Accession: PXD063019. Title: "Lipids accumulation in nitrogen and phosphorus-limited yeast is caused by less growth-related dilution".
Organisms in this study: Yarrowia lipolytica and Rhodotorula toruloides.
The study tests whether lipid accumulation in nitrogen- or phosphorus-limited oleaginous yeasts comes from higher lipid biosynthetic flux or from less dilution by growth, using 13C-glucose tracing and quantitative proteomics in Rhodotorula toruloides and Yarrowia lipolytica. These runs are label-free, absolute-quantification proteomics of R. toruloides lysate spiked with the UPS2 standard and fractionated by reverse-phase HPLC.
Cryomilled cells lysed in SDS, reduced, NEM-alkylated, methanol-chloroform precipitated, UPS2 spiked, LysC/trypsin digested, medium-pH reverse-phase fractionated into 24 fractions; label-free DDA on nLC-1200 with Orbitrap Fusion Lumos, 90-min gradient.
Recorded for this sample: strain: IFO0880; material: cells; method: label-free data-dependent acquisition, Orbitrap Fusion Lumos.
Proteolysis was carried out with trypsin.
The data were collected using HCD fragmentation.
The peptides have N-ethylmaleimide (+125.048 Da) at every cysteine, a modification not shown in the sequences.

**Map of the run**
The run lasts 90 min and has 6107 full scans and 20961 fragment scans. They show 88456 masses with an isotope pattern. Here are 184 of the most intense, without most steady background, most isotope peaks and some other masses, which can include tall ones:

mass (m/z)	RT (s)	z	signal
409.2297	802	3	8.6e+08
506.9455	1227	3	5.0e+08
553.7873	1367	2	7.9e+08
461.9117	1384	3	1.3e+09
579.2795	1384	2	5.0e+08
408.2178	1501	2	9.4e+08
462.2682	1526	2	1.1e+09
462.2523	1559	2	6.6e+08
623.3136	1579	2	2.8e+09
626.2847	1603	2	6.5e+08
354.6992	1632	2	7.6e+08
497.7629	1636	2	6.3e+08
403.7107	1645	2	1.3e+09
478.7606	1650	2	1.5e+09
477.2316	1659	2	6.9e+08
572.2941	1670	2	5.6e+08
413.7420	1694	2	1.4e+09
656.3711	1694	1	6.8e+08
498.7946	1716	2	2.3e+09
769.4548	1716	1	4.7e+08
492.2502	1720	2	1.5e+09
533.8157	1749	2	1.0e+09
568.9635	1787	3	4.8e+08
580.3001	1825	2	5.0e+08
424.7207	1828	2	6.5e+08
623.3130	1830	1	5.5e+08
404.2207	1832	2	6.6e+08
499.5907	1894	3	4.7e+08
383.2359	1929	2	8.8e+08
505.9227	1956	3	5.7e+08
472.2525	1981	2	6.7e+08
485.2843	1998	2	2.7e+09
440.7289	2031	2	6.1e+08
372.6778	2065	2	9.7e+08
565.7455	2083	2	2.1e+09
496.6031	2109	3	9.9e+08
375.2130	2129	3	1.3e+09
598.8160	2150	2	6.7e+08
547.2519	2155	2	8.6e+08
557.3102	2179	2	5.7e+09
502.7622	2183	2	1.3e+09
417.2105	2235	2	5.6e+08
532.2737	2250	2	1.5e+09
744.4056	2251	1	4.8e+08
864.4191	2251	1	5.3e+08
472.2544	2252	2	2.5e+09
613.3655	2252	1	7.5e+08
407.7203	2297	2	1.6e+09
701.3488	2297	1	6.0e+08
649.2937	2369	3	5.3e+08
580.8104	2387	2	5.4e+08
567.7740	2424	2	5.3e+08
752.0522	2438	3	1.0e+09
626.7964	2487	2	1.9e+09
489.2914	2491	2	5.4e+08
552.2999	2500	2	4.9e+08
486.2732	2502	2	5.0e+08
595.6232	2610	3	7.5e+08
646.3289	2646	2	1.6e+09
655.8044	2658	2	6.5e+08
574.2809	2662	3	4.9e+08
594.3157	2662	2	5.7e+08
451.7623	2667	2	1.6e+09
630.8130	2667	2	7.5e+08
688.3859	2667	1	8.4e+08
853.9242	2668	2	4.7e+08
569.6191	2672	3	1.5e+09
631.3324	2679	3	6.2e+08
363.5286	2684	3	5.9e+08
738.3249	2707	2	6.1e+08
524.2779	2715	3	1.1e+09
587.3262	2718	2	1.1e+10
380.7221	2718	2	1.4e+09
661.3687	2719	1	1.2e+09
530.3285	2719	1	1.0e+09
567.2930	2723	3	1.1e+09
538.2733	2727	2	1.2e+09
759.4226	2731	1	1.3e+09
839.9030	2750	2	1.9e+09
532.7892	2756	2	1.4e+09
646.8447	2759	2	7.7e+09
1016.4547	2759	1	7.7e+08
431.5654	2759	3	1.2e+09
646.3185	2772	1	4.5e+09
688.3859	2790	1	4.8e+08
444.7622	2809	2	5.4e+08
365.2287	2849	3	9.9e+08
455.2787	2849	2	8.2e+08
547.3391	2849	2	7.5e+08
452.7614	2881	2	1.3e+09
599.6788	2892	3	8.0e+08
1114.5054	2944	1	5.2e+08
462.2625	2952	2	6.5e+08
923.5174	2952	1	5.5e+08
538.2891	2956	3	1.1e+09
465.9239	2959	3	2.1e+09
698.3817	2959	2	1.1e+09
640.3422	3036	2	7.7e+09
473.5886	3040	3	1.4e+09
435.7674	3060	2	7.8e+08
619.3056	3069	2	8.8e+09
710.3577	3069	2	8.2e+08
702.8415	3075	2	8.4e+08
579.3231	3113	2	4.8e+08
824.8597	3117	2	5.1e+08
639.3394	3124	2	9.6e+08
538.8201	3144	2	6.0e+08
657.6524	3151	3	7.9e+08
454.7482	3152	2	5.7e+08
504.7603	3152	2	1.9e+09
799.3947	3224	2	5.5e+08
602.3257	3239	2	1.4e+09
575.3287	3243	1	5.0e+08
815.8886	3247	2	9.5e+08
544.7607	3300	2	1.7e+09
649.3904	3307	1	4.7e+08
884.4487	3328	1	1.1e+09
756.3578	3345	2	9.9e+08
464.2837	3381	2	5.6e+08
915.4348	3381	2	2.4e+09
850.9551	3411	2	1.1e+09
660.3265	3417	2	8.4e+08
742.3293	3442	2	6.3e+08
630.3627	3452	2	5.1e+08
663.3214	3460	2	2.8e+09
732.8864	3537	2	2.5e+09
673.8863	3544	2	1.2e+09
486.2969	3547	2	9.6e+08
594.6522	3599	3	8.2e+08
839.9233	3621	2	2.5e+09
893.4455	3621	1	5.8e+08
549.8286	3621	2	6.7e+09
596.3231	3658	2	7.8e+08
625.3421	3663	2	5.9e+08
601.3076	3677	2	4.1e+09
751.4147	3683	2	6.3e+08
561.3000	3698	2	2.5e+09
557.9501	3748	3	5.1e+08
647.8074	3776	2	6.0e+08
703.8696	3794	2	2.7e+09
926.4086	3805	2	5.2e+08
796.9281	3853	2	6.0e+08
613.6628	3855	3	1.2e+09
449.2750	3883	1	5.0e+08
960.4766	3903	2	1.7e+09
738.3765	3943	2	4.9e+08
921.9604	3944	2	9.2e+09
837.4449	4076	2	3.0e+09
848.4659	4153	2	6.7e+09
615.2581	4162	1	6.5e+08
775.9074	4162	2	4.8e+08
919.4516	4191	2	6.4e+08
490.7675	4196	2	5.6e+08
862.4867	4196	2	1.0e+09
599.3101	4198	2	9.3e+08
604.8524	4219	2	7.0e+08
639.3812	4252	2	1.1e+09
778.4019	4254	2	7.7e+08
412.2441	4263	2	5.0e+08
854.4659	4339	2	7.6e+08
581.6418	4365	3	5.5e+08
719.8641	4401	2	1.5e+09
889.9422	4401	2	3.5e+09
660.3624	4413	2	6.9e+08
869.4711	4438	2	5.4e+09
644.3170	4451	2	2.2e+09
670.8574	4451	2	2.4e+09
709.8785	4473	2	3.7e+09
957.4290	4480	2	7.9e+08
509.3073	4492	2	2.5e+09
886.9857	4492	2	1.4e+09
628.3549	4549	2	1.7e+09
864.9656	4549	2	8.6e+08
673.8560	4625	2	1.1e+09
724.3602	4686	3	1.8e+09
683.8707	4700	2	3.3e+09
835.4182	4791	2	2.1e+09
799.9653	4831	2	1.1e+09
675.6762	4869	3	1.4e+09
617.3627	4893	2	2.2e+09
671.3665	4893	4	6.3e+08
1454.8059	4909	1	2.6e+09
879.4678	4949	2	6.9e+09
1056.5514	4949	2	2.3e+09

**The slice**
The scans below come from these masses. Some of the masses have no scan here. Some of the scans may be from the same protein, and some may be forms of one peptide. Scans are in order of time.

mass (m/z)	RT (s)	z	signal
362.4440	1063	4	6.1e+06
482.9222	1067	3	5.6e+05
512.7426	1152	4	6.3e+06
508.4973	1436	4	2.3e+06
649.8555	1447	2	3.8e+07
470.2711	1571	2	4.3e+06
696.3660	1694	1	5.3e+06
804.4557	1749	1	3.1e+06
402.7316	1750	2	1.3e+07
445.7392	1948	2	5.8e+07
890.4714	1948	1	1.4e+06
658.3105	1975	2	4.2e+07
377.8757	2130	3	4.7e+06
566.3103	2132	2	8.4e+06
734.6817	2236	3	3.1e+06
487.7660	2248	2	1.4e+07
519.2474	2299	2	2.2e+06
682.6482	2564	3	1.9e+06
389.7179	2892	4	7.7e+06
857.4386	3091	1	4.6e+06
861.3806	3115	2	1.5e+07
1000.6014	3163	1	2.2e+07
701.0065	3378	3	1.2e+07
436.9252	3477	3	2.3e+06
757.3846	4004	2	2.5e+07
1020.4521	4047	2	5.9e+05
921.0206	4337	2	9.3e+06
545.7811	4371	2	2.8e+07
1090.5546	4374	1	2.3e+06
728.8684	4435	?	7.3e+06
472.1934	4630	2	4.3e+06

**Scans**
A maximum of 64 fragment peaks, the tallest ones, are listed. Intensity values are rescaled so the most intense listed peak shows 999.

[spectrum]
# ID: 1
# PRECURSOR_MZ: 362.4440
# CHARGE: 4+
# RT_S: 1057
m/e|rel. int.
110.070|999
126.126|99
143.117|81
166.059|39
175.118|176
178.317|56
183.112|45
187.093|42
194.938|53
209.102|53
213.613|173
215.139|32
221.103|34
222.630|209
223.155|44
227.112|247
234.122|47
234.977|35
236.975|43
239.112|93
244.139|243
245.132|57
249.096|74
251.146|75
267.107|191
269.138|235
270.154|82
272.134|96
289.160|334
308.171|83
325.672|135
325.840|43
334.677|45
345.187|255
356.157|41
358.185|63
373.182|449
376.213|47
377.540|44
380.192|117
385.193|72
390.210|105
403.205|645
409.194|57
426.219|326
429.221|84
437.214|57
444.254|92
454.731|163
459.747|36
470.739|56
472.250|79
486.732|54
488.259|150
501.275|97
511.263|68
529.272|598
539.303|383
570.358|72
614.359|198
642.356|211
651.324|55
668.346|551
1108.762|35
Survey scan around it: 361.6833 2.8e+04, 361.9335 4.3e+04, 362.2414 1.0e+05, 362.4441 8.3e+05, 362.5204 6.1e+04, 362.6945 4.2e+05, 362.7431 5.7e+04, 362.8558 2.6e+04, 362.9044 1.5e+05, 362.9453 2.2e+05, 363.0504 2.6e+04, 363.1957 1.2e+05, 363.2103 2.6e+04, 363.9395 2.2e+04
Interpreted peaks: y1 +R = 175.118; y2 +N = 289.160; y3 +H = 426.219; y3++ = 213.613; y4 +I = 539.303; y4++ = 270.154; y5 +E = 668.346; y5++ = 334.677; y6++ +H = 403.205; y6+++ = 269.138; y7++ +L = 459.747; y8++ +G = 488.259; y8+++ = 325.840; b2 +SR = 244.139; b3 +E = 373.182; b3++ = 187.093; b4 +V = 472.250; b5 +G = 529.272; b6 +L = 642.356; b7++ +H = 390.210; b8++ +E = 454.731; y2-NH3 = 272.134; y3-NH3 = 409.194; y5-NH3 = 651.324; y5-H2O++ = 325.672; b2-NH3 = 227.112; b3-NH3 = 356.157; b5-H2O = 511.263; a3 = 345.187; a4 = 444.254; a5 = 501.275; a6 = 614.359; precursor-NH3++++ = 358.185; internal-HE-CO = 239.112; internal-HE-H2O = 249.096; internal-HE = 267.107; internal-GLH = 308.171; internal-LHE = 380.192; internal-GLHE = 437.214; immonium H = 110.070
Call: SREVGLHEIHNR, probability 99%
Source protein: Elongator complex protein 3 (FGENESH: predicted gene_7.82, A0A0K3CKV5)

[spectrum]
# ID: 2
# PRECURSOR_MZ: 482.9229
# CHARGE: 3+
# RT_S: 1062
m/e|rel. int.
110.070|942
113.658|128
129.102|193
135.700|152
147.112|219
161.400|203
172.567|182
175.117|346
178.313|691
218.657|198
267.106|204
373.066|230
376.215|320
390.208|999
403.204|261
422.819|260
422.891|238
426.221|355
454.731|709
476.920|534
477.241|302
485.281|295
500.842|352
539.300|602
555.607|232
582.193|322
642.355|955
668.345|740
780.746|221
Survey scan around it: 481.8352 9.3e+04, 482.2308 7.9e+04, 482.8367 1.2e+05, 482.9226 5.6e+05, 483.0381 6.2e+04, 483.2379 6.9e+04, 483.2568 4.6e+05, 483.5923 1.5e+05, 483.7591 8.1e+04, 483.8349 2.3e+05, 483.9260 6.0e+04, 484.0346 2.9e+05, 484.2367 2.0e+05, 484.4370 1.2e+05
Same neutral mass as scan 1, at another charge and at about the same time. The peaks in common include that scan's b6, b7++, b8++, y1, y3, y4, y5 and y6++.
Interpreted peaks: y1 +R = 175.117; y3 +HN = 426.221; y4 +I = 539.300; y5 +E = 668.345; y6++ +H = 403.204; b6 = 642.355; b7++ +H = 390.208; b8++ +E = 454.731; precursor-H2O+++ = 476.920; precursor-NH3+++ = 477.241; internal-HE = 267.106; immonium H = 110.070
Call: SREVGLHEIHNR, probability 90%
Source protein: Elongator complex protein 3 (FGENESH: predicted gene_7.82, A0A0K3CKV5)

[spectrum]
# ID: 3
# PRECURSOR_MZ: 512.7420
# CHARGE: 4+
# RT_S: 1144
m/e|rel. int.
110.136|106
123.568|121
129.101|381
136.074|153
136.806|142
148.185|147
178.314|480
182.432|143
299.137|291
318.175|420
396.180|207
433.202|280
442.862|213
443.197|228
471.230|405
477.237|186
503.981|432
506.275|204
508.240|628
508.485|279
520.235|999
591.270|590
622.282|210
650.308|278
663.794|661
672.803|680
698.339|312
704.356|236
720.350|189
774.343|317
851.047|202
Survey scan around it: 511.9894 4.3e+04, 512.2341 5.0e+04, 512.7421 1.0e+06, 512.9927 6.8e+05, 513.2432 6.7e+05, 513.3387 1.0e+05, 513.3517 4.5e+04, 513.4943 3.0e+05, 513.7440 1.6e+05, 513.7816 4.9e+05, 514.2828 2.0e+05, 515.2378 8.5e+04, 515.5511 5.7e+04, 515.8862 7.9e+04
Interpreted peaks: y3 +GNK = 318.175; y4 +N(+0.98) = 433.202; y5 +S = 520.235; y6 +A = 591.270; y7 +L = 704.356; y12++ = 650.308; y14++ +TM(+15.99) = 774.343; b10+++ = 396.180; b11++ +G = 622.282; b12++ +T = 672.803; y1-H2O = 129.101; b12-H2O++ = 663.794; b13-H2O++ = 720.350; precursor-H2O++++ = 508.240; precursor-NH3++++ = 508.485; immonium Y = 136.074
Call: KGDTVTM(+15.99)HYHGTLASN(+0.98)GNK, probability 75%; KGDTVTMHYH(+15.99)GTLASN(+0.98)GNK, probability 15%
The doubt is over which residue is modified.
Source protein: peptidylprolyl isomerase (AAT19DRAFT_13362, A0A061B4V9)

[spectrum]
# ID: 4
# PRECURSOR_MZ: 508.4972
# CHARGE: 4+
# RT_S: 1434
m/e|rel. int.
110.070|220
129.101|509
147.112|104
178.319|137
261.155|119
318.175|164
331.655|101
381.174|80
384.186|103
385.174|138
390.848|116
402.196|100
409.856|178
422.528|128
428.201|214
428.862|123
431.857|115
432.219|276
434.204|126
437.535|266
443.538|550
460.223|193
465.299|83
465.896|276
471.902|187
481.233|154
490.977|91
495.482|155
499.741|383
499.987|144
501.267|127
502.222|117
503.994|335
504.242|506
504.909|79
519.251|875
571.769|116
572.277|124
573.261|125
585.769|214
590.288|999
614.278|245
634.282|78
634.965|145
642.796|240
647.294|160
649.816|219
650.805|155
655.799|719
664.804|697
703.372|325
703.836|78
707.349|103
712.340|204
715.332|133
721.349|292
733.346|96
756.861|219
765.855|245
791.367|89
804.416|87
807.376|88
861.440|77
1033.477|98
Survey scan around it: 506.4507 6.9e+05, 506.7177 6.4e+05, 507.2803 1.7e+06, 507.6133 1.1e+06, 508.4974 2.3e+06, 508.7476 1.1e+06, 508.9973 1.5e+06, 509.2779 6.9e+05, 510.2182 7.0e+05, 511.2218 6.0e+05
Interpreted peaks: y1 +K = 147.112; y2 +N = 261.155; y3 +G = 318.175; y4 +N = 432.219; y5 +S = 519.251; y6 +A = 590.288; y7 +L = 703.372; y8 +T = 804.416; y9 +G = 861.440; y12++ +HYH = 649.816; y13++ +M = 715.332; y14++ +T = 765.855; y18+++ = 634.965; b4 = 402.196; b5 +V = 501.267; b7 +TM = 733.346; b9 +HY = 1033.477; b10++ +H = 585.769; b10+++ = 390.848; b11++ +G = 614.278; b11+++ = 409.856; b12++ +T = 664.804; b12+++ = 443.538; b13++ +L = 721.349; b13+++ = 481.233; b14++ +A = 756.861; b14+++ = 504.909; y1-H2O = 129.101; y5-NH3 = 502.222; y6-H2O = 572.277; y6-NH3 = 573.261; b4-H2O = 384.186; b4-NH3 = 385.174; b12-H2O++ = 655.799; b13-H2O++ = 712.340; b15-H2O++ = 791.367; precursor-H2O++++ = 503.994; precursor-NH3++++ = 504.242; immonium H = 110.070
Call: KGDTVTMHYHGTLASNGNK, probability 99%
Source protein: peptidylprolyl isomerase (AAT19DRAFT_13362, A0A061B4V9)

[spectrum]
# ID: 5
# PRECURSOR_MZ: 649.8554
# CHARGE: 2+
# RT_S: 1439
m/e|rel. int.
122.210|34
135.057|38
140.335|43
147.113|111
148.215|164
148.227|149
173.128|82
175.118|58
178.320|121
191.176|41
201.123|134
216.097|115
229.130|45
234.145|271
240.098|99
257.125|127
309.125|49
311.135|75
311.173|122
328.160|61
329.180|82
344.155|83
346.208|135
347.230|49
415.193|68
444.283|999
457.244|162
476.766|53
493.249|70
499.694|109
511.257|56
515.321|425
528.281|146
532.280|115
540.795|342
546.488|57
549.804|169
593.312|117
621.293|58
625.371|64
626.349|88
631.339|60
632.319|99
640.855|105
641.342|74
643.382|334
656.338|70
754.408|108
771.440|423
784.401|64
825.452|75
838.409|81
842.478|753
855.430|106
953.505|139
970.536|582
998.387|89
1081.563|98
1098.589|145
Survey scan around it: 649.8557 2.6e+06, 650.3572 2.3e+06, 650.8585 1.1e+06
Interpreted peaks: y1 +K = 147.113; y2 +S = 234.145; y3 +L = 347.230; y4 +P = 444.283; y5 +A = 515.321; y6 +Q = 643.382; y7 +Q = 771.440; y8 +A = 842.478; y9 +Q = 970.536; y10 +Q = 1098.589; y10++ = 549.804; y11++ +S = 593.312; b2 +LS = 201.123; b3 +Q = 329.180; b4 +Q = 457.244; b5 +A = 528.281; b6 +Q = 656.338; b7 +Q = 784.401; b8 +A = 855.430; y6-H2O = 625.371; y6-NH3 = 626.349; y7-NH3 = 754.408; y8-NH3 = 825.452; y9-NH3 = 953.505; y9-H2O++ = 476.766; y10-NH3 = 1081.563; y10-H2O++ = 540.795; b3-H2O = 311.173; b5-NH3 = 511.257; b8-NH3 = 838.409; a2 = 173.128; precursor-H2O++ = 640.855; precursor-NH3++ = 641.342; internal-SQ = 216.097; internal-QQ-CO = 229.130; internal-QQ = 257.125; internal-QQA = 328.160; internal-SQQ = 344.155; internal-SQQA = 415.193
Call: LSQQAQQAPLSK, probability 99%
Source protein: Wbp11/ELF5/Saf1 N-terminal domain-containing protein (FGENESH: predicted gene_1.495, A0A0K3C4R6)

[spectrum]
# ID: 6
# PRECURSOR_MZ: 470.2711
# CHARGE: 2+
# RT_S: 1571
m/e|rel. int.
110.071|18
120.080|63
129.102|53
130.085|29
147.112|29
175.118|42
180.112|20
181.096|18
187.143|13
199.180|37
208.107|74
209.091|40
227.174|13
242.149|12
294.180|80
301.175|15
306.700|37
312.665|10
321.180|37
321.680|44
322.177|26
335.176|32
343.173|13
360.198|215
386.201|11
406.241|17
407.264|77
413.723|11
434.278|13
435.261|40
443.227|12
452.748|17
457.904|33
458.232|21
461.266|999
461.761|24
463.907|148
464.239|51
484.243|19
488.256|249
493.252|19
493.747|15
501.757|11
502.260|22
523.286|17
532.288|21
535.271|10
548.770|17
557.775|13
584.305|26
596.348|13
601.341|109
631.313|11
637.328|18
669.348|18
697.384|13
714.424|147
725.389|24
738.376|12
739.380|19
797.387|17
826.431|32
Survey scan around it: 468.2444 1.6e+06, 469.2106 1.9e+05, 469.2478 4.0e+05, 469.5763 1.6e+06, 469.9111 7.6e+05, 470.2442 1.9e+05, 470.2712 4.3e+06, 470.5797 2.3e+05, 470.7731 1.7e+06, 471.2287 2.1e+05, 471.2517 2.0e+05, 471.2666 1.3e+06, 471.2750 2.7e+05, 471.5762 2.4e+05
Interpreted peaks: y1 +R = 175.118; y3 +GQ = 360.198; y4 +Q = 488.256; y5 +L = 601.341; y5++ = 301.175; y6 +L = 714.424; y7++ +P = 406.241; y3-NH3 = 343.173; b2-H2O = 208.107; b2-NH3 = 209.091; b3-NH3 = 322.177; b4-H2O = 434.278; b4-NH3 = 435.261; precursor-H2O++ = 461.266; precursor-NH3++ = 461.761; internal-LL-CO = 199.180; internal-LL = 227.174; internal-LQ = 242.149
Call: QPLLQGQR, probability 99%
Source protein: Putative MFS transporter (AAT19DRAFT_8657, A0A2T0AHV8)

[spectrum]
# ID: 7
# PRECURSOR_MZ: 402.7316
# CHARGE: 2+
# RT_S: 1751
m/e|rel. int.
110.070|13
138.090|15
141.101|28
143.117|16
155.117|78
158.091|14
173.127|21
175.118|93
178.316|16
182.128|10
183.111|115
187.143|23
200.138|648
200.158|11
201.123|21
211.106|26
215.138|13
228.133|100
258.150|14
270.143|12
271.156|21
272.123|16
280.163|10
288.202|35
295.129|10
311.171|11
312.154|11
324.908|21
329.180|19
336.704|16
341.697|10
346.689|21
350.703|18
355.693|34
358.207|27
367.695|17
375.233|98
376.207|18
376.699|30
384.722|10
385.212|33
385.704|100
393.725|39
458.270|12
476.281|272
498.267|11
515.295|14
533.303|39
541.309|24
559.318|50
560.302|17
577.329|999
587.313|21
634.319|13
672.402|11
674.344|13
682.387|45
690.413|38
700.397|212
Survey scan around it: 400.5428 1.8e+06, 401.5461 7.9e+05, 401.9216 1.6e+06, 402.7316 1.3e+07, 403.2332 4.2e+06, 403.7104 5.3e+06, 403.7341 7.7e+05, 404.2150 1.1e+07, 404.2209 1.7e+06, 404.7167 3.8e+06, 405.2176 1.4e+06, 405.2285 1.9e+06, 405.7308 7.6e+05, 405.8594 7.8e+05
Interpreted peaks: y1 +R = 175.118; y2 +I = 288.202; y3 +S = 375.233; y4 +T = 476.281; y5 +T = 577.329; y6 +L = 690.413; b2 +NL = 228.133; b3 +T = 329.180; y1-NH3 = 158.091; y3-NH3 = 358.207; y4-H2O = 458.270; y5-H2O = 559.318; y5-NH3 = 560.302; y5-H2O++ = 280.163; y6-H2O = 672.402; y6-H2O++ = 336.704; b2-NH3 = 211.106; b3-H2O = 311.171; b3-NH3 = 312.154; a2 = 200.138; precursor-H2O++ = 393.725; internal-SI-CO = 173.127; internal-SI-H2O = 183.111; internal-LT-CO = 187.143; internal-SI = 201.123; internal-LT = 215.138
Call: NLTTSIR, probability 99%
Source protein: Ca3427-like PBP 2 domain-containing protein (AAT19DRAFT_11243, A0A2S9ZXM1)

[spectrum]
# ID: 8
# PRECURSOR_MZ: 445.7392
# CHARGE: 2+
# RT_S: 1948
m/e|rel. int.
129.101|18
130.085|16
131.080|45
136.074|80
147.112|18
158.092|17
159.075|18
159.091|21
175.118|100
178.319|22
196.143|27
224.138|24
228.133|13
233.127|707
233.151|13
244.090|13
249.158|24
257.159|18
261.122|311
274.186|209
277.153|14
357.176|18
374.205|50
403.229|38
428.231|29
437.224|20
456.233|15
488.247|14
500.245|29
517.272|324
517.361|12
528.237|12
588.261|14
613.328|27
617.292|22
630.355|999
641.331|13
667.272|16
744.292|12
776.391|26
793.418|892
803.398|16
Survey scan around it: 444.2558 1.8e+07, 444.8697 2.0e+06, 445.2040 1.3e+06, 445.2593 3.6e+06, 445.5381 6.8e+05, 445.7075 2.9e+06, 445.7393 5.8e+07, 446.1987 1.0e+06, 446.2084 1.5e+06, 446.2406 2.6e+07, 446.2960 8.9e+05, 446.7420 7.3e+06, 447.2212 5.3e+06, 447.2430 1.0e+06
Interpreted peaks: y1 +R = 175.118; y2 +V = 274.186; y3 +E = 403.229; y4 +N = 517.272; y5 +L = 630.355; y6 +Y = 793.418; b2 +PY = 261.122; b3 +L = 374.205; b4 +N = 488.247; b5 +E = 617.292; y1-NH3 = 158.092; y2-NH3 = 257.159; y4-NH3 = 500.245; y5-NH3 = 613.328; y6-NH3 = 776.391; a2 = 233.127; precursor-NH3++ = 437.224; internal-LN = 228.133; internal-NE = 244.090; internal-YL-CO = 249.158; internal-YL = 277.153; internal-LNE = 357.176; immonium Y = 136.074
Call: PYLNEVR, probability 99%
Source protein: Ca3427-like PBP 2 domain-containing protein (AAT19DRAFT_11243, A0A2S9ZXM1)

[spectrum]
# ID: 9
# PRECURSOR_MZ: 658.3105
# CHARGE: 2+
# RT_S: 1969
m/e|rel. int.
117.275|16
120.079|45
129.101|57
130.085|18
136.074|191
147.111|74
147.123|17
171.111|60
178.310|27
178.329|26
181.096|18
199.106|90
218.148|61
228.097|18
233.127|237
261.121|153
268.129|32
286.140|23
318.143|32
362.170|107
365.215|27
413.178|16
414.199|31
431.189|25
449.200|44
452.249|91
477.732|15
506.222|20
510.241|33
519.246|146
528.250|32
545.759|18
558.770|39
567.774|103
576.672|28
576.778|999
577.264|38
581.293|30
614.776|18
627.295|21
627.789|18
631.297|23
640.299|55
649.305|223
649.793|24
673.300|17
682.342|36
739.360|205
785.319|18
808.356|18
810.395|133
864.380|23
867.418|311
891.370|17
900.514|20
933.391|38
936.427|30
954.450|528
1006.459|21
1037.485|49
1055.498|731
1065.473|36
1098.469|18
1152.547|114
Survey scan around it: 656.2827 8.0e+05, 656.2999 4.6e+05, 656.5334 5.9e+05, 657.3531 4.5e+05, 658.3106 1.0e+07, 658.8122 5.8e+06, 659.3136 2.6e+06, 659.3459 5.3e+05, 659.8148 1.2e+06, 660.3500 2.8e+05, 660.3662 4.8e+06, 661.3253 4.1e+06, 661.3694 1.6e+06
Interpreted peaks: y1 +K = 147.111; y2 +A = 218.148; y3 +F = 365.215; y4 +S = 452.249; y5 +E = 581.293; y6 +T = 682.342; y7 +G = 739.360; y8 +A = 810.395; y9 +G = 867.418; y10 +S = 954.450; y10++ = 477.732; y11 +T = 1055.498; y11++ = 528.250; y12 +P = 1152.547; y12++ = 576.778; b2 +YP = 261.121; b3 +T = 362.170; b4 +S = 449.200; b5 +G = 506.222; b6 +A = 577.264; b9 +GTE = 864.380; b11 +SF = 1098.469; y1-H2O = 129.101; y1-NH3 = 130.085; y10-H2O = 936.427; y11-H2O = 1037.485; y11-H2O++ = 519.246; y12-H2O++ = 567.774; b4-H2O = 431.189; b10-H2O = 933.391; a2 = 233.127; precursor-H2O++ = 649.305; precursor-NH3++ = 649.793; internal-PT-CO = 171.111; internal-PT-H2O = 181.096; internal-PT = 199.106; internal-PTS-H2O = 268.129; internal-PTS = 286.140; internal-PTSGA = 414.199; immonium F = 120.079; immonium Y = 136.074
Call: YPTSGAGTESFAK, probability 99%
Source protein: Histidine phosphatase superfamily (AAT19DRAFT_10885, A0A2S9ZY89)

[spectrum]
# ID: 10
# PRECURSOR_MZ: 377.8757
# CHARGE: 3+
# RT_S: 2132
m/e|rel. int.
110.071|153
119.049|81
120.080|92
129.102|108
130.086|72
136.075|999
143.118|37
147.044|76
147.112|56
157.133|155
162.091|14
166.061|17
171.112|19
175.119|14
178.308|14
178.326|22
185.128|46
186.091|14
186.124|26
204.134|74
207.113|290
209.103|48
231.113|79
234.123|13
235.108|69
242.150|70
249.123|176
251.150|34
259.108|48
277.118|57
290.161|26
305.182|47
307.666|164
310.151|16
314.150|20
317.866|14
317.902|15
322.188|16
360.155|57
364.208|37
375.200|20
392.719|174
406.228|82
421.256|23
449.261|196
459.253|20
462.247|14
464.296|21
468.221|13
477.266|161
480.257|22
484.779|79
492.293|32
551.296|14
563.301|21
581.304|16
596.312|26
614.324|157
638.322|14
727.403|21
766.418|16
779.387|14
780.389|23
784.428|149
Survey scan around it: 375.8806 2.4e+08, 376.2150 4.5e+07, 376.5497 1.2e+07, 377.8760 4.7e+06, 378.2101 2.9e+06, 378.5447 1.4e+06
Interpreted peaks: y1 +K = 147.112; y2 +G = 204.134; y3 +T = 305.182; y4 +T = 406.228; y5 +A = 477.266; y6 +H = 614.324; y6++ = 307.666; y7 +L = 727.403; y7++ = 364.208; y8 +G = 784.428; y8++ = 392.719; y9++ +L = 449.261; y10++ +A = 484.779; b2 +YA = 235.108; y1-H2O = 129.102; y1-NH3 = 130.086; y2-H2O = 186.124; y5-H2O = 459.253; y6-H2O = 596.312; y8-H2O = 766.418; a2 = 207.113; internal-LG-CO = 143.118; internal-AL-CO = 157.133; internal-LG = 171.112; internal-AL = 185.128; internal-HA = 209.103; internal-ALG = 242.150; internal-LH = 251.150; internal-HAT = 310.151; internal-LHA = 322.188; internal-LGLH = 421.256; immonium H = 110.071; immonium Y = 136.075
Call: YALGLHATTGK, probability 99%
Source protein: Small COPII coat GTPase SAR1 (Rt10032_c09g3971, A0A511KKG3)

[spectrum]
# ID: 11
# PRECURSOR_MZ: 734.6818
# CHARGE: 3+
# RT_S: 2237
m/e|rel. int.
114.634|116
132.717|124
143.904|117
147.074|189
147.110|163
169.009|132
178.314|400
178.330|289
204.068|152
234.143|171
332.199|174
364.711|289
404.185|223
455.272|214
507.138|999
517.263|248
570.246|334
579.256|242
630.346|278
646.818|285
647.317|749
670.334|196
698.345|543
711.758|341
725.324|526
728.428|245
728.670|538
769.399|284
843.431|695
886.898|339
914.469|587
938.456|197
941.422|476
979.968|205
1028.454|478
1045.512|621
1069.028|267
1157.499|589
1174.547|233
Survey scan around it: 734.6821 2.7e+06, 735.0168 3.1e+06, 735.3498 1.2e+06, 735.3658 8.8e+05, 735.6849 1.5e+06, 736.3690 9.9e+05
Interpreted peaks: y1 +K = 147.110; y6 = 728.428; y6++ = 364.711; y7 +D = 843.431; y8 +A = 914.469; y9 +M = 1045.512; y10 +E = 1174.547; b4 = 455.272; b7 +GGE = 698.345; b8 +A = 769.399; b10 +GD = 941.422; b12 +SE = 1157.499; b12++ = 579.256; b18++ = 886.898; b20++ +PW = 1028.454; b12-H2O++ = 570.246; precursor-H2O+++ = 728.670
Call: RAVQGGEAGDSEMADAARPWK, probability 99%
Source protein: BY PROTMAP: gi|472583440|gb|EMS21073.1| C-terminal domain kinase, subunit gamma, CTK3 [Rhodosporidium toruloides NP11] gi|647396800|emb|CDR39359.1| RHTO0S04e04302g1_1 [Rhodosporidium toruloides] (FGENESH: predicted gene_9.182, A0A0K3CKK8)

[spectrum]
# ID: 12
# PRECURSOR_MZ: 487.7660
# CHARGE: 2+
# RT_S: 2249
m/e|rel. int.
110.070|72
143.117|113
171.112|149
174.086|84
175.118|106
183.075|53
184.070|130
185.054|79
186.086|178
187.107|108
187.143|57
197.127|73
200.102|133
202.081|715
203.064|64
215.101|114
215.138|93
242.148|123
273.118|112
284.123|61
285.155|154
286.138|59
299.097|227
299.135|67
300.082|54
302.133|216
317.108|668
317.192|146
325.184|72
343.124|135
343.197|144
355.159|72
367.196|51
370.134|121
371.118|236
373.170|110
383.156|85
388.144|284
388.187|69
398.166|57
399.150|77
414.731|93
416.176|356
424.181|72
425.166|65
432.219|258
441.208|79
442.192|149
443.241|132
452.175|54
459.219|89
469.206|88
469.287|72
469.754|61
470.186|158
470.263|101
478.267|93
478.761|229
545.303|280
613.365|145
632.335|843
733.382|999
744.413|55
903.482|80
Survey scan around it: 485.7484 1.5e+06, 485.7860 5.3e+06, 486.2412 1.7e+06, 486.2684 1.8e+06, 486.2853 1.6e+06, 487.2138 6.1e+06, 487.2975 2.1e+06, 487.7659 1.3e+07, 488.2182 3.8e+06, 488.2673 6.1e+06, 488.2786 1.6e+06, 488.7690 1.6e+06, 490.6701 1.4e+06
Interpreted peaks: y1 +R = 175.118; y3 +AA = 317.192; y4 +D = 432.219; y5 +I = 545.303; y6 +S = 632.335; y7 +T = 733.382; y7++ = 367.196; y9 +GL = 903.482; b3 +AGL = 242.148; b4 +T = 343.197; y8-H2O++ = 414.731; y9-H2O++ = 443.241; b4-H2O = 325.184; precursor-H2O++ = 478.761
Call: AGLTSIDAAR, probability 99%
Source protein: Wbp11/ELF5/Saf1 N-terminal domain-containing protein (FGENESH: predicted gene_1.495, A0A0K3C4R6)

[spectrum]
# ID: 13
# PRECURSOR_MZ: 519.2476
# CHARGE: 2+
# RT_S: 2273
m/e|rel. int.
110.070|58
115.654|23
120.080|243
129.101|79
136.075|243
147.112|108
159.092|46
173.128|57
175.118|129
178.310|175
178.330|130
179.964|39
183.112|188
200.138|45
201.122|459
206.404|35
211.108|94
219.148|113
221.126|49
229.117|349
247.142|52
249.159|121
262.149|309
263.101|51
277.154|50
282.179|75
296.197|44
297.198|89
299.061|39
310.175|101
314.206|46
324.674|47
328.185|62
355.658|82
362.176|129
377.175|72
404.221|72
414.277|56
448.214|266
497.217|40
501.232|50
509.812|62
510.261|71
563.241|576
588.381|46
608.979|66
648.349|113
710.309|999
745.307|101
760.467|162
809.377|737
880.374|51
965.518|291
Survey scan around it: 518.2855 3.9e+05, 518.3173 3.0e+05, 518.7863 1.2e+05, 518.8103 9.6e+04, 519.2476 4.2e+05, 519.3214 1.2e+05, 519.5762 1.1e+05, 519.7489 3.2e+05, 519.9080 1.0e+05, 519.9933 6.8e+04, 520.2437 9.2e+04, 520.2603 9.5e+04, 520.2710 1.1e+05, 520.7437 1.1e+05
Interpreted peaks: y1 +R = 175.118; y2 +S = 262.149; y3 +D = 377.175; y4 +A = 448.214; y5 +D = 563.241; y6 +F = 710.309; y6++ = 355.658; y7 +V = 809.377; b2 +EV = 229.117; b3 +V = 328.185; b2-H2O = 211.108; b3-H2O = 310.175; a2 = 201.122; internal-VF-CO = 219.148; internal-VF = 247.142; internal-FD = 263.101; immonium F = 120.080
Call: EVVFDADSR, probability 99%
Source protein: Nucleolar protein 12 (AAT19DRAFT_10034, A0A2T0A1N6)

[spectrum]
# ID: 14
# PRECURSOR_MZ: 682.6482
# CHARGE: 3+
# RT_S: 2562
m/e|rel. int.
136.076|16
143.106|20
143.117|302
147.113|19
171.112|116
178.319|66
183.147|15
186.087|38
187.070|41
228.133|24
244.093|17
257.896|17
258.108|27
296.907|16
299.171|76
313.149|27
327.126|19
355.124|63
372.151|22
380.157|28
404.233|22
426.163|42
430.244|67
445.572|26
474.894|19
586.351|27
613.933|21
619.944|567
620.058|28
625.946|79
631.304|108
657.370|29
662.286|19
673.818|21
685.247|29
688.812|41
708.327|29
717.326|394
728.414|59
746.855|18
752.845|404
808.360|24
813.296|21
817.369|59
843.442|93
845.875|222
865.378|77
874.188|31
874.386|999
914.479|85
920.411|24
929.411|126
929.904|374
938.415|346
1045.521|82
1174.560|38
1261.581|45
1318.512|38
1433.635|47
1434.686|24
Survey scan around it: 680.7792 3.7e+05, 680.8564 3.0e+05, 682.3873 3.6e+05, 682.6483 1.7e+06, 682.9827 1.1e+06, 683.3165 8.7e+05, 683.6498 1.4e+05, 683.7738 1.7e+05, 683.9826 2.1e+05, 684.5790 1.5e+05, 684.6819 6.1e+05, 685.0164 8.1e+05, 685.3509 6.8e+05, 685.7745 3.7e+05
Compared with scan 11, the neutral mass is about 156.10 Da lighter. Shared peaks include scan 11's y1, y6, y7, y8, y9 and y10. Moved by the same mass: scan 11's b4 to 299.171 (b3 here).
Interpreted peaks: y1 +K = 147.113; y3 +PW = 430.244; y4 +R = 586.351; y6 +AA = 728.414; y7 +D = 843.442; y8 +A = 914.479; y9 +M = 1045.521; y10 +E = 1174.560; y11 +S = 1261.581; y11++ = 631.304; y12++ +D = 688.812; y13 +G = 1433.635; y13++ = 717.326; y14++ +A = 752.845; y15++ +E = 817.369; y16++ +G = 845.875; y17++ +G = 874.386; y18++ +Q = 938.415; y18+++ = 625.946; b2 +AV = 171.112; b3 +Q = 299.171; b14 = 1318.512; y13-H2O++ = 708.327; y15-H2O++ = 808.360; y17-H2O++ = 865.378; y18-H2O++ = 929.411; y18-NH3++ = 929.904; a2 = 143.117; internal-QG = 186.087; internal-GE = 187.070; internal-VQ = 228.133; internal-GGE = 244.093; internal-GEA = 258.108; internal-QGGE = 372.151
Call: AVQGGEAGDSEMADAARPWK, probability 99%
Source protein: BY PROTMAP: gi|472583440|gb|EMS21073.1| C-terminal domain kinase, subunit gamma, CTK3 [Rhodosporidium toruloides NP11] gi|647396800|emb|CDR39359.1| RHTO0S04e04302g1_1 [Rhodosporidium toruloides] (FGENESH: predicted gene_9.182, A0A0K3CKK8)

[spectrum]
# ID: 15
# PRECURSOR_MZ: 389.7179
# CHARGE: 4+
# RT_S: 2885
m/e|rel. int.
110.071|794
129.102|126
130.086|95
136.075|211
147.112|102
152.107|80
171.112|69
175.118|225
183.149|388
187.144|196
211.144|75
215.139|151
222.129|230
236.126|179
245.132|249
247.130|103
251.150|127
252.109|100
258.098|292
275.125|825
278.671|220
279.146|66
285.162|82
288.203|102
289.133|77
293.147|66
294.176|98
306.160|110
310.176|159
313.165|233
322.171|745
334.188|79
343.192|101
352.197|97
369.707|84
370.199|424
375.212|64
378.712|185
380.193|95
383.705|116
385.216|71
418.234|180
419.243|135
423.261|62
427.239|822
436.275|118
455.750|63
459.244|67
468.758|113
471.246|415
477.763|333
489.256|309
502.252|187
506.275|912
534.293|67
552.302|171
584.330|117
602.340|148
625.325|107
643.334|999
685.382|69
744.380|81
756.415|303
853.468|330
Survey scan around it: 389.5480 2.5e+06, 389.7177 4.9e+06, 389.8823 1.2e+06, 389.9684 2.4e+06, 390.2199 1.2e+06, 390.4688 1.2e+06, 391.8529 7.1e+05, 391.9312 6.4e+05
Interpreted peaks: y1 +R = 175.118; y2 +M = 306.160; y3 +L = 419.243; y4 +S = 506.275; y5 +H = 643.334; y5++ = 322.171; y6 +I = 756.415; y6++ = 378.712; y7 +P = 853.468; y7++ = 427.239; y7+++ = 285.162; y8++ +T = 477.763; b2 +HH = 275.125; b4 +LT = 489.256; b4++ = 245.132; b5 +L = 602.340; b6++ +T = 352.197; y2-NH3 = 289.133; y5-H2O = 625.325; y5-H2O++ = 313.165; y6-H2O++ = 369.707; y7-H2O++ = 418.234; y8-H2O++ = 468.758; b3-H2O = 370.199; b4-H2O = 471.246; b4-H2O++ = 236.126; b5-H2O = 584.330; b6-H2O = 685.382; b6-H2O++ = 343.192; a2 = 247.130; precursor-H2O++++ = 385.216; internal-PI-CO = 183.149; internal-LT-CO = 187.144; internal-PI = 211.144; internal-LT = 215.139; internal-HL = 251.150; immonium H = 110.071
Call: HHLTLTPIHSLMR, probability 99%
Source protein: BY PROTMAP: gi|472587467|gb|EMS24963.1| 37S ribosomal protein mrp17 [Rhodosporidium toruloides NP11] gi|647398516|emb|CDR42532.1| RHTO0S07e00584g1_1 [Rhodosporidium toruloides] (FGENESH: predicted gene_12.22, A0A0K3CS46)

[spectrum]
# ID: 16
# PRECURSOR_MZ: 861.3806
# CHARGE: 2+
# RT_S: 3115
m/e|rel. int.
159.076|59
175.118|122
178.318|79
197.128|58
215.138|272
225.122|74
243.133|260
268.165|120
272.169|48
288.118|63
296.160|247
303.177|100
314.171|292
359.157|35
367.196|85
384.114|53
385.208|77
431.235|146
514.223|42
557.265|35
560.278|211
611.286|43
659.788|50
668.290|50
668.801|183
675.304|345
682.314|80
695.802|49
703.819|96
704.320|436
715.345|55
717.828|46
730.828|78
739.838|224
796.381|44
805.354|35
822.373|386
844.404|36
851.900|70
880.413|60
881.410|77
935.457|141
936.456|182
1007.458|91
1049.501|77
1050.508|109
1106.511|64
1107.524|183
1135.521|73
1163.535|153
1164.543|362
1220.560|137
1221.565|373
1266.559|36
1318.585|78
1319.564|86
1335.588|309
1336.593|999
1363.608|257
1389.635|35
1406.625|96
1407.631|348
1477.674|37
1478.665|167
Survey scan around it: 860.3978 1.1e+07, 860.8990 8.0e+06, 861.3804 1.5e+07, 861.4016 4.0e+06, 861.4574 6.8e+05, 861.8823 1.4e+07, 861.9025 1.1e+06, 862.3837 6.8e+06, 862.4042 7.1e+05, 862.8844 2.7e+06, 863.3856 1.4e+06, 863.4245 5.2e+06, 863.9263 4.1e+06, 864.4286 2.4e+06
Interpreted peaks: y1 +R = 175.118; y2 +P = 272.169; y5 +WEQ = 715.345; y6 +E = 844.404; y7 +Y = 1007.458; y8 +Q = 1135.521; y9 +M = 1266.559; y10 +P = 1363.608; y10++ = 682.314; y11++ +A = 717.828; b2 +SA = 159.076; b3 +E = 288.118; b4 +A = 359.157
Call: SAEAPMQYEWEQPR, probability 90%
Source protein: BY PROTMAP: gi|472584833|gb|EMS22408.1| nucleus export protein Brr6 [Rhodosporidium toruloides NP11] gi|647401032|emb|CDR46963.1| RHTO0S13e04126g1_1 [Rhodosporidium toruloides] (FGENESH: predicted gene_18.60, A0A0K3CRB8)

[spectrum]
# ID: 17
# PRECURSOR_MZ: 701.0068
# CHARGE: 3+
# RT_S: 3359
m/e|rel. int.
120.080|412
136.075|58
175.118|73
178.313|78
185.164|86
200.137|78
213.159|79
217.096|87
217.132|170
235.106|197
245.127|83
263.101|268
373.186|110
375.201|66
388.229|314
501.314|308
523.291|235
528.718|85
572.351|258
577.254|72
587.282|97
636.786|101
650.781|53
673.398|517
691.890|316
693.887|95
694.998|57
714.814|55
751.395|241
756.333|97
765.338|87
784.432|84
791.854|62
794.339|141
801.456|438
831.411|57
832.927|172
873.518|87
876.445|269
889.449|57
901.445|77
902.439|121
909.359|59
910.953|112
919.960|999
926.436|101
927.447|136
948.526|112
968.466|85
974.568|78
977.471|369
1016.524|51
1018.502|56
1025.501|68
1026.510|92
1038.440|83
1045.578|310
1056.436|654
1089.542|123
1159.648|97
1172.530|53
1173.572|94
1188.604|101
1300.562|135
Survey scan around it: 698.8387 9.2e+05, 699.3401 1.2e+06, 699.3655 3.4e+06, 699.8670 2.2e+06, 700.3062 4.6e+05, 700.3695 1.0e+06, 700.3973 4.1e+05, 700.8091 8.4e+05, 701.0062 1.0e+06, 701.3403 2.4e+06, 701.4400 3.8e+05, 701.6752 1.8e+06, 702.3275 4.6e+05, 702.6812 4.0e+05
Interpreted peaks: y1 +R = 175.118; y4 +GVG = 388.229; y5 +I = 501.314; y6 +A = 572.351; y7 +T = 673.398; y8 +Q = 801.456; y9 +F = 948.526; y10 +P = 1045.578; y10++ = 523.291; y13++ +RGQ = 693.887; y14++ +D = 751.395; y15++ +Y = 832.927; y16++ +S = 876.445; y17++ +S = 919.960; y18++ +D = 977.471; b2 +FD = 263.101; b9 = 1056.436; b9++ = 528.718; b10++ +P = 577.254; b11 +F = 1300.562; b11++ = 650.781; b12++ +Q = 714.814; b13++ +T = 765.338; y8-NH3 = 784.432; y17-H2O++ = 910.953; y18-H2O++ = 968.466; b13-H2O++ = 756.333; b14-H2O++ = 791.854; b17-H2O++ = 926.436; a2 = 235.106; precursor-H2O+++ = 694.998; internal-PF-CO = 217.132; internal-PF = 245.127; internal-QPF = 373.186; immonium F = 120.080; immonium Y = 136.075
Call: FDSSYDRGQPFQTAIGVGR, probability 99%
Source protein: peptidylprolyl isomerase (AAT19DRAFT_13362, A0A061B4V9)

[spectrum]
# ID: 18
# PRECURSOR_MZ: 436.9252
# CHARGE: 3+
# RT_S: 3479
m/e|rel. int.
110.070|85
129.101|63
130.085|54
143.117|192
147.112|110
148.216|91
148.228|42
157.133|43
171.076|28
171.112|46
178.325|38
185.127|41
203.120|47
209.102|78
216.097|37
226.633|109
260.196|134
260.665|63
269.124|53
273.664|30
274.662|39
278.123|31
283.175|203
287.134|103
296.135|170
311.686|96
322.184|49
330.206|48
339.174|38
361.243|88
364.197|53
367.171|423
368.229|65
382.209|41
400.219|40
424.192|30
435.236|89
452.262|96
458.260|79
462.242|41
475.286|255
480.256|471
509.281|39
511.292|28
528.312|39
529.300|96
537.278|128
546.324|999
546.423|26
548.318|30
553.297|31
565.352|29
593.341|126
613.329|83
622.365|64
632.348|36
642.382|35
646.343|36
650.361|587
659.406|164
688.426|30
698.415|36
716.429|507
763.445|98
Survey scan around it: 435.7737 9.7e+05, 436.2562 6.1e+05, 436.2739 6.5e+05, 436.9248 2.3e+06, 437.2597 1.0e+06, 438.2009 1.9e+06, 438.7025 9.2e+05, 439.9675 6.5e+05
Interpreted peaks: y1 +K = 147.112; y2 +L = 260.196; y3 +T = 361.243; y4 +N = 475.286; y5 +A = 546.324; y5++ = 273.664; y6 +L = 659.406; y6++ = 330.206; y7 +G = 716.429; b3 +SAH = 296.135; b4 +A = 367.171; b5 +L = 480.256; b6 +L = 593.341; b7 +G = 650.361; b8 +L = 763.445; y1-H2O = 129.101; y1-NH3 = 130.085; y4-NH3 = 458.260; y5-H2O = 528.312; y5-NH3 = 529.300; y6-NH3 = 642.382; y7-H2O = 698.415; b3-H2O = 278.123; b5-H2O = 462.242; b7-H2O = 632.348; a4 = 339.174; a5 = 452.262; a7 = 622.365; internal-LG-CO = 143.117; internal-AL-CO = 157.133; internal-LG = 171.112; internal-AL = 185.127; internal-AH = 209.102; internal-NT = 216.097; internal-ANT-H2O = 269.124; internal-ANT = 287.134; internal-HAL = 322.184; internal-LANT = 400.219; immonium H = 110.070
Call: SAHALLGLANTLK, probability 99%
Source protein: RHTO0S12e04214g1_1 (RHTO0S_12e04214g, A0A061BEU1)

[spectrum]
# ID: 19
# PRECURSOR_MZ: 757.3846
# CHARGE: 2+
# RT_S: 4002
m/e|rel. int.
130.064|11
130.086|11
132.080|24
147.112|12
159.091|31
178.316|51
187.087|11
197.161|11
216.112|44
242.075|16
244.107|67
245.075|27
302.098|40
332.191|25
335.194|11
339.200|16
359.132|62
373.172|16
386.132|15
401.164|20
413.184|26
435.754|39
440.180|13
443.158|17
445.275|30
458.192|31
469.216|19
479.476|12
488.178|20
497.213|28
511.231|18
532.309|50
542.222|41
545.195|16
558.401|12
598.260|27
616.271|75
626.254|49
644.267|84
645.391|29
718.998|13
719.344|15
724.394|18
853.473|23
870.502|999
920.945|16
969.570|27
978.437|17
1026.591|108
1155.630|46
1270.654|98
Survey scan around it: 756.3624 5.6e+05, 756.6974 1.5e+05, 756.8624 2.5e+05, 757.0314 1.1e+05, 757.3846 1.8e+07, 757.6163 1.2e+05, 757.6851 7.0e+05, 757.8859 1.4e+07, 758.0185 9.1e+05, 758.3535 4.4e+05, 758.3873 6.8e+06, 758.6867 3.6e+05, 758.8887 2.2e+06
Interpreted peaks: y1 +K = 147.112; y3 +GQ = 332.191; y4 +L = 445.275; y5 +S = 532.309; y6 +L = 645.391; y8 +PQ = 870.502; y8++ = 435.754; y9 +V = 969.570; y10 +G = 1026.591; y11 +E = 1155.630; y12 +D = 1270.654; b2 +GW = 244.107; b3 +D = 359.132; b4 +E = 488.178; b5 +G = 545.195; b6 +V = 644.267; y1-NH3 = 130.086; y8-NH3 = 853.473; b6-H2O = 626.254; a2 = 216.112; a6 = 616.271; internal-DE = 245.075; internal-DEG = 302.098; internal-PQL = 339.200; internal-DEGV = 401.164; immonium W = 159.091
Call: GWDEGVPQLSLGQK, probability 99%
Source protein: peptidylprolyl isomerase (AAT19DRAFT_13362, A0A061B4V9)

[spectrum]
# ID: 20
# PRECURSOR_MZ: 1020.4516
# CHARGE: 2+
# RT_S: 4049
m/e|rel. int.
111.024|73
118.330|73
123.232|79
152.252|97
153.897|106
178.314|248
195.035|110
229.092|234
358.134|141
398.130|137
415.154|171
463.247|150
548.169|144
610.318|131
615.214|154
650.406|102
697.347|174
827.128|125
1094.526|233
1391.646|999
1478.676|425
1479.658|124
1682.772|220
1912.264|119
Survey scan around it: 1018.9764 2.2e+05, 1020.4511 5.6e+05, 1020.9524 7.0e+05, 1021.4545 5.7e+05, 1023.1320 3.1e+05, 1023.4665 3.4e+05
Interpreted peaks: y4 = 463.247; y5 +F = 610.318; y6 +S = 697.347; y9 +YAY = 1094.526; y12 +PAE = 1391.646; y13 +S = 1478.676; y15 +GF = 1682.772; b2 +NN = 229.092; b3 +E = 358.134; b4 +G = 415.154; b4-NH3 = 398.130
Call: NNEGFSPAEYAYSFSTQK, probability 99%
Source protein: BY PROTMAP: gi|472586923|gb|EMS24422.1| Ankyrin repeat protein [Rhodosporidium toruloides NP11] gi|647394898|emb|CDR36133.1| RHTO0S01e14994g1_1 [Rhodosporidium toruloides] (FGENESH: predicted gene_1.691, A0A0K3C8M6)

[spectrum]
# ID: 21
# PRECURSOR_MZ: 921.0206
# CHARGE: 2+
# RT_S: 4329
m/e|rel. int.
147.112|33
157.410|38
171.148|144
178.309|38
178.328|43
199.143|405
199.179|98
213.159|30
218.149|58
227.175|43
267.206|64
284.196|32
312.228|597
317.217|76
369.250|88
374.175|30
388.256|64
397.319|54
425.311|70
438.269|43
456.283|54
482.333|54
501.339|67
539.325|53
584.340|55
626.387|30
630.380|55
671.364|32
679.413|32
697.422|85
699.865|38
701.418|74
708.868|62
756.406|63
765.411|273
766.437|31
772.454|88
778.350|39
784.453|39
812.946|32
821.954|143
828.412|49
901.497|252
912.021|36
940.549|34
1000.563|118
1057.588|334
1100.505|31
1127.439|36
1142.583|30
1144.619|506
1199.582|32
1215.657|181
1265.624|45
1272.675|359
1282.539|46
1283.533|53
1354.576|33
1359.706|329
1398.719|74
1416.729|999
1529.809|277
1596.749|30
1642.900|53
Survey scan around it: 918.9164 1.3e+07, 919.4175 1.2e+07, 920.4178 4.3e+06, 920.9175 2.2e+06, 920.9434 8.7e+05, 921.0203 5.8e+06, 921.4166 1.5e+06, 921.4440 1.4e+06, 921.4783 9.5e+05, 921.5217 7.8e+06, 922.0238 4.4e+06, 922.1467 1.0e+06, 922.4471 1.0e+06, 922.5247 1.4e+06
Interpreted peaks: y1 +K = 147.112; y2 +A = 218.149; y3 +V = 317.217; y4 +A = 388.256; y5 +L = 501.339; y6 +E = 630.380; y7 +A = 701.418; y8 +A = 772.454; y9 +E = 901.497; y10 +V = 1000.563; y11 +G = 1057.588; y12 +S = 1144.619; y13 +A = 1215.657; y14 +G = 1272.675; y15 +S = 1359.706; y16 +G = 1416.729; y16++ = 708.868; y17 +I = 1529.809; y17++ = 765.411; y18 +I = 1642.900; y18++ = 821.954; b2 +VV = 199.143; b3 +I = 312.228; b4 +I = 425.311; b5 +G = 482.333; b7 +SG = 626.387; b8 +A = 697.422; b9 +S = 784.453; b11 +GV = 940.549; y16-H2O = 1398.719; y16-H2O++ = 699.865; y17-H2O++ = 756.406; y18-H2O++ = 812.946; b8-H2O = 679.413; b9-H2O = 766.437; a2 = 171.148; a4 = 397.319; precursor-H2O++ = 912.021; internal-II-CO = 199.179; internal-VI = 213.159; internal-II = 227.175; internal-IIG = 284.196
Call: VVIIGSGASGVEAAELAVAK, probability 99%
Source protein: Dimethylaniline monooxygenase (Rt10032_c07g3296, A0A511KFX2)

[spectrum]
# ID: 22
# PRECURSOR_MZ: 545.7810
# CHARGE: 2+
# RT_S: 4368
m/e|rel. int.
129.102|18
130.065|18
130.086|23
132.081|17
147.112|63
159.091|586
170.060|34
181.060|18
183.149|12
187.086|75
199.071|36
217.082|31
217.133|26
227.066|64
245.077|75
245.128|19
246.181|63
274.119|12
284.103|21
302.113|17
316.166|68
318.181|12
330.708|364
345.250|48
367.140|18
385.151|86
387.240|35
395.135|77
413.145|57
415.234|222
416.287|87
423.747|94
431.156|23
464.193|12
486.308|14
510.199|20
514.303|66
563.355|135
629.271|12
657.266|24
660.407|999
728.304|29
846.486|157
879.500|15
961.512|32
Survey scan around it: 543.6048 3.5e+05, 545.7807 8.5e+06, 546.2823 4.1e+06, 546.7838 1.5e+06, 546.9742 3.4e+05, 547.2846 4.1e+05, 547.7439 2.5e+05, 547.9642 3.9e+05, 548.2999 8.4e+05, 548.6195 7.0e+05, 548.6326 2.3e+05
Interpreted peaks: y1 +K = 147.112; y2 +V = 246.181; y3 +V = 345.250; y4 +A = 416.287; y5 +F = 563.355; y6 +P = 660.407; y6++ = 330.708; y7 +W = 846.486; y7++ = 423.747; y8 +D = 961.512; b2 +ED = 245.077; b3 +W = 431.156; y1-H2O = 129.102; y1-NH3 = 130.086; y7-NH3++ = 415.234; b2-H2O = 227.066; b3-H2O = 413.145; b4-H2O = 510.199; b5-H2O = 657.266; b6-H2O = 728.304; a2 = 217.082; internal-PF-CO = 217.133; internal-PF = 245.128; internal-DW-CO = 274.119; internal-DW = 302.113; internal-PFA = 316.166; internal-FAV = 318.181; internal-PFAVV = 514.303; immonium W = 159.091
Call: EDWPFAVVK, probability 99%
Source protein: guanosine-diphosphatase (FGENESH: predicted gene_11.102, A0A0K3CMQ3)

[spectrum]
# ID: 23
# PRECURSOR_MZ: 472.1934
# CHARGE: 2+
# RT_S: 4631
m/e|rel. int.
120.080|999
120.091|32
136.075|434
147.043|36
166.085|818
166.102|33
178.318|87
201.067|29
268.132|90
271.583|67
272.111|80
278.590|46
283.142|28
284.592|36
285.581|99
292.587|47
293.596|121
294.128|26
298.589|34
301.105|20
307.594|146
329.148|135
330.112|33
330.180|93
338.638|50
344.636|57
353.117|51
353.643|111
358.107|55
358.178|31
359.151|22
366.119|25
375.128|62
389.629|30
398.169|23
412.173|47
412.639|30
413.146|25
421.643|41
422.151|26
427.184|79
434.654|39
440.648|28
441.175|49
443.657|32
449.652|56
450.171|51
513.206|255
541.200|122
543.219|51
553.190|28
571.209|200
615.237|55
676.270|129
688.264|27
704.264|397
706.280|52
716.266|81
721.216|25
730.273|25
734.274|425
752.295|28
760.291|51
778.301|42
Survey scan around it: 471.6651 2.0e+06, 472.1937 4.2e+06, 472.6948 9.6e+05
Interpreted peaks: no ion series assigned
Call: no confident match

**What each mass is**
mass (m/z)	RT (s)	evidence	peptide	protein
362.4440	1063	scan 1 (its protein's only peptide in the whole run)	SREVGLHEIHNR	Elongator complex protein 3 (A0A0K3CKV5) (rests on one peptide)
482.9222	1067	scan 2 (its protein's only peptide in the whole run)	SREVGLHEIHNR	Elongator complex protein 3 (A0A0K3CKV5) (rests on one peptide)
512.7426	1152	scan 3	KGDTVTM(+15.99)HYHGTLASN(+0.98)GNK (site uncertain)	peptidylprolyl isomerase (A0A061B4V9)
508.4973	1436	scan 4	KGDTVTMHYHGTLASNGNK	peptidylprolyl isomerase (A0A061B4V9)
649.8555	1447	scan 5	LSQQAQQAPLSK	Wbp11/ELF5/Saf1 N-terminal domain-containing protein (A0A0K3C4R6)
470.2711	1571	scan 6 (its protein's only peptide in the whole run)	QPLLQGQR	Putative MFS transporter (A0A2T0AHV8) (rests on one peptide)
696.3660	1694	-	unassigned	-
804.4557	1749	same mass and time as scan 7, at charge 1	NLTTSIR	Ca3427-like PBP 2 domain-containing protein (A0A2S9ZXM1)
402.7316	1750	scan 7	NLTTSIR	Ca3427-like PBP 2 domain-containing protein (A0A2S9ZXM1)
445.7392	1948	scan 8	PYLNEVR	Ca3427-like PBP 2 domain-containing protein (A0A2S9ZXM1)
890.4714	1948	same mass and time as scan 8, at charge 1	PYLNEVR	Ca3427-like PBP 2 domain-containing protein (A0A2S9ZXM1)
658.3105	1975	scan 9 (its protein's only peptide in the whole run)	YPTSGAGTESFAK	Histidine phosphatase superfamily (A0A2S9ZY89) (rests on one peptide)
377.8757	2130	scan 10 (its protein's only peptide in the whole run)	YALGLHATTGK	Small COPII coat GTPase SAR1 (A0A511KKG3) (rests on one peptide)
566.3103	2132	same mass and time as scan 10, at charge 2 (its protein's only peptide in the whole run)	YALGLHATTGK	Small COPII coat GTPase SAR1 (A0A511KKG3) (rests on one peptide)
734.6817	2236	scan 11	RAVQGGEAGDSEMADAARPWK	BY PROTMAP: gi|472583440|gb|EMS21073.1| C-terminal domain kinase, subunit gamma, CTK3 [Rhodosporidium toruloides NP11] gi|647396800|emb|CDR39359.1| RHTO0S04e04302g1_1 [Rhodosporidium toruloides] (A0A0K3CKK8)
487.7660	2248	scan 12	AGLTSIDAAR	Wbp11/ELF5/Saf1 N-terminal domain-containing protein (A0A0K3C4R6)
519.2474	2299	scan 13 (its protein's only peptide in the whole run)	EVVFDADSR	Nucleolar protein 12 (A0A2T0A1N6) (rests on one peptide)
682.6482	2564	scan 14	AVQGGEAGDSEMADAARPWK	BY PROTMAP: gi|472583440|gb|EMS21073.1| C-terminal domain kinase, subunit gamma, CTK3 [Rhodosporidium toruloides NP11] gi|647396800|emb|CDR39359.1| RHTO0S04e04302g1_1 [Rhodosporidium toruloides] (A0A0K3CKK8)
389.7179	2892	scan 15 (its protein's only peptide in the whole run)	HHLTLTPIHSLMR	BY PROTMAP: gi|472587467|gb|EMS24963.1| 37S ribosomal protein mrp17 [Rhodosporidium toruloides NP11] gi|647398516|emb|CDR42532.1| RHTO0S07e00584g1_1 [Rhodosporidium toruloides] (A0A0K3CS46) (rests on one peptide)
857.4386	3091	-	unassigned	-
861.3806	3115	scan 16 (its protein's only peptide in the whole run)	SAEAPMQYEWEQPR	BY PROTMAP: gi|472584833|gb|EMS22408.1| nucleus export protein Brr6 [Rhodosporidium toruloides NP11] gi|647401032|emb|CDR46963.1| RHTO0S13e04126g1_1 [Rhodosporidium toruloides] (A0A0K3CRB8) (rests on one peptide)
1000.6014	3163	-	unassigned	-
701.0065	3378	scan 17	FDSSYDRGQPFQTAIGVGR	peptidylprolyl isomerase (A0A061B4V9)
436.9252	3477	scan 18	SAHALLGLANTLK	RHTO0S12e04214g1_1 (A0A061BEU1)
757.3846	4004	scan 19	GWDEGVPQLSLGQK	peptidylprolyl isomerase (A0A061B4V9)
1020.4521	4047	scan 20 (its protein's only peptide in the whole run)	NNEGFSPAEYAYSFSTQK	BY PROTMAP: gi|472586923|gb|EMS24422.1| Ankyrin repeat protein [Rhodosporidium toruloides NP11] gi|647394898|emb|CDR36133.1| RHTO0S01e14994g1_1 [Rhodosporidium toruloides] (A0A0K3C8M6) (rests on one peptide)
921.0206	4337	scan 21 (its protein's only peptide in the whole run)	VVIIGSGASGVEAAELAVAK	Dimethylaniline monooxygenase (A0A511KFX2) (rests on one peptide)
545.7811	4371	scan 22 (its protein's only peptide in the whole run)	EDWPFAVVK	guanosine-diphosphatase (A0A0K3CMQ3) (rests on one peptide)
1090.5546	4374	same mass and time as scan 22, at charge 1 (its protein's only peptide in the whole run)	EDWPFAVVK	guanosine-diphosphatase (A0A0K3CMQ3) (rests on one peptide)
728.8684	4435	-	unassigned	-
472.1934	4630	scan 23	unassigned	-

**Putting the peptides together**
- Scans 3, 4, 17 and 19: 3 peptides of peptidylprolyl isomerase (AAT19DRAFT_13362, A0A061B4V9). These scans cover residues 19-56 and 60-73 of its 109 residues.
- Scans 5 and 12: 2 peptides of Wbp11/ELF5/Saf1 N-terminal domain-containing protein (FGENESH: predicted gene_1.495, A0A0K3C4R6). These scans cover residues 50-61 and 401-410 of its 474 residues.
- Scans 7 and 8: 2 peptides of Ca3427-like PBP 2 domain-containing protein (AAT19DRAFT_11243, A0A2S9ZXM1). These scans cover residues 232-238 and 275-281 of its 364 residues.
- Scans 11 and 14: 2 peptides of BY PROTMAP: gi|472583440|gb|EMS21073.1| C-terminal domain kinase, subunit gamma, CTK3 [Rhodosporidium toruloides NP11] gi|647396800|emb|CDR39359.1| RHTO0S04e04302g1_1 [Rhodosporidium toruloides] (FGENESH: predicted gene_9.182, A0A0K3CKK8). These scans cover residues 285-305 of its 333 residues.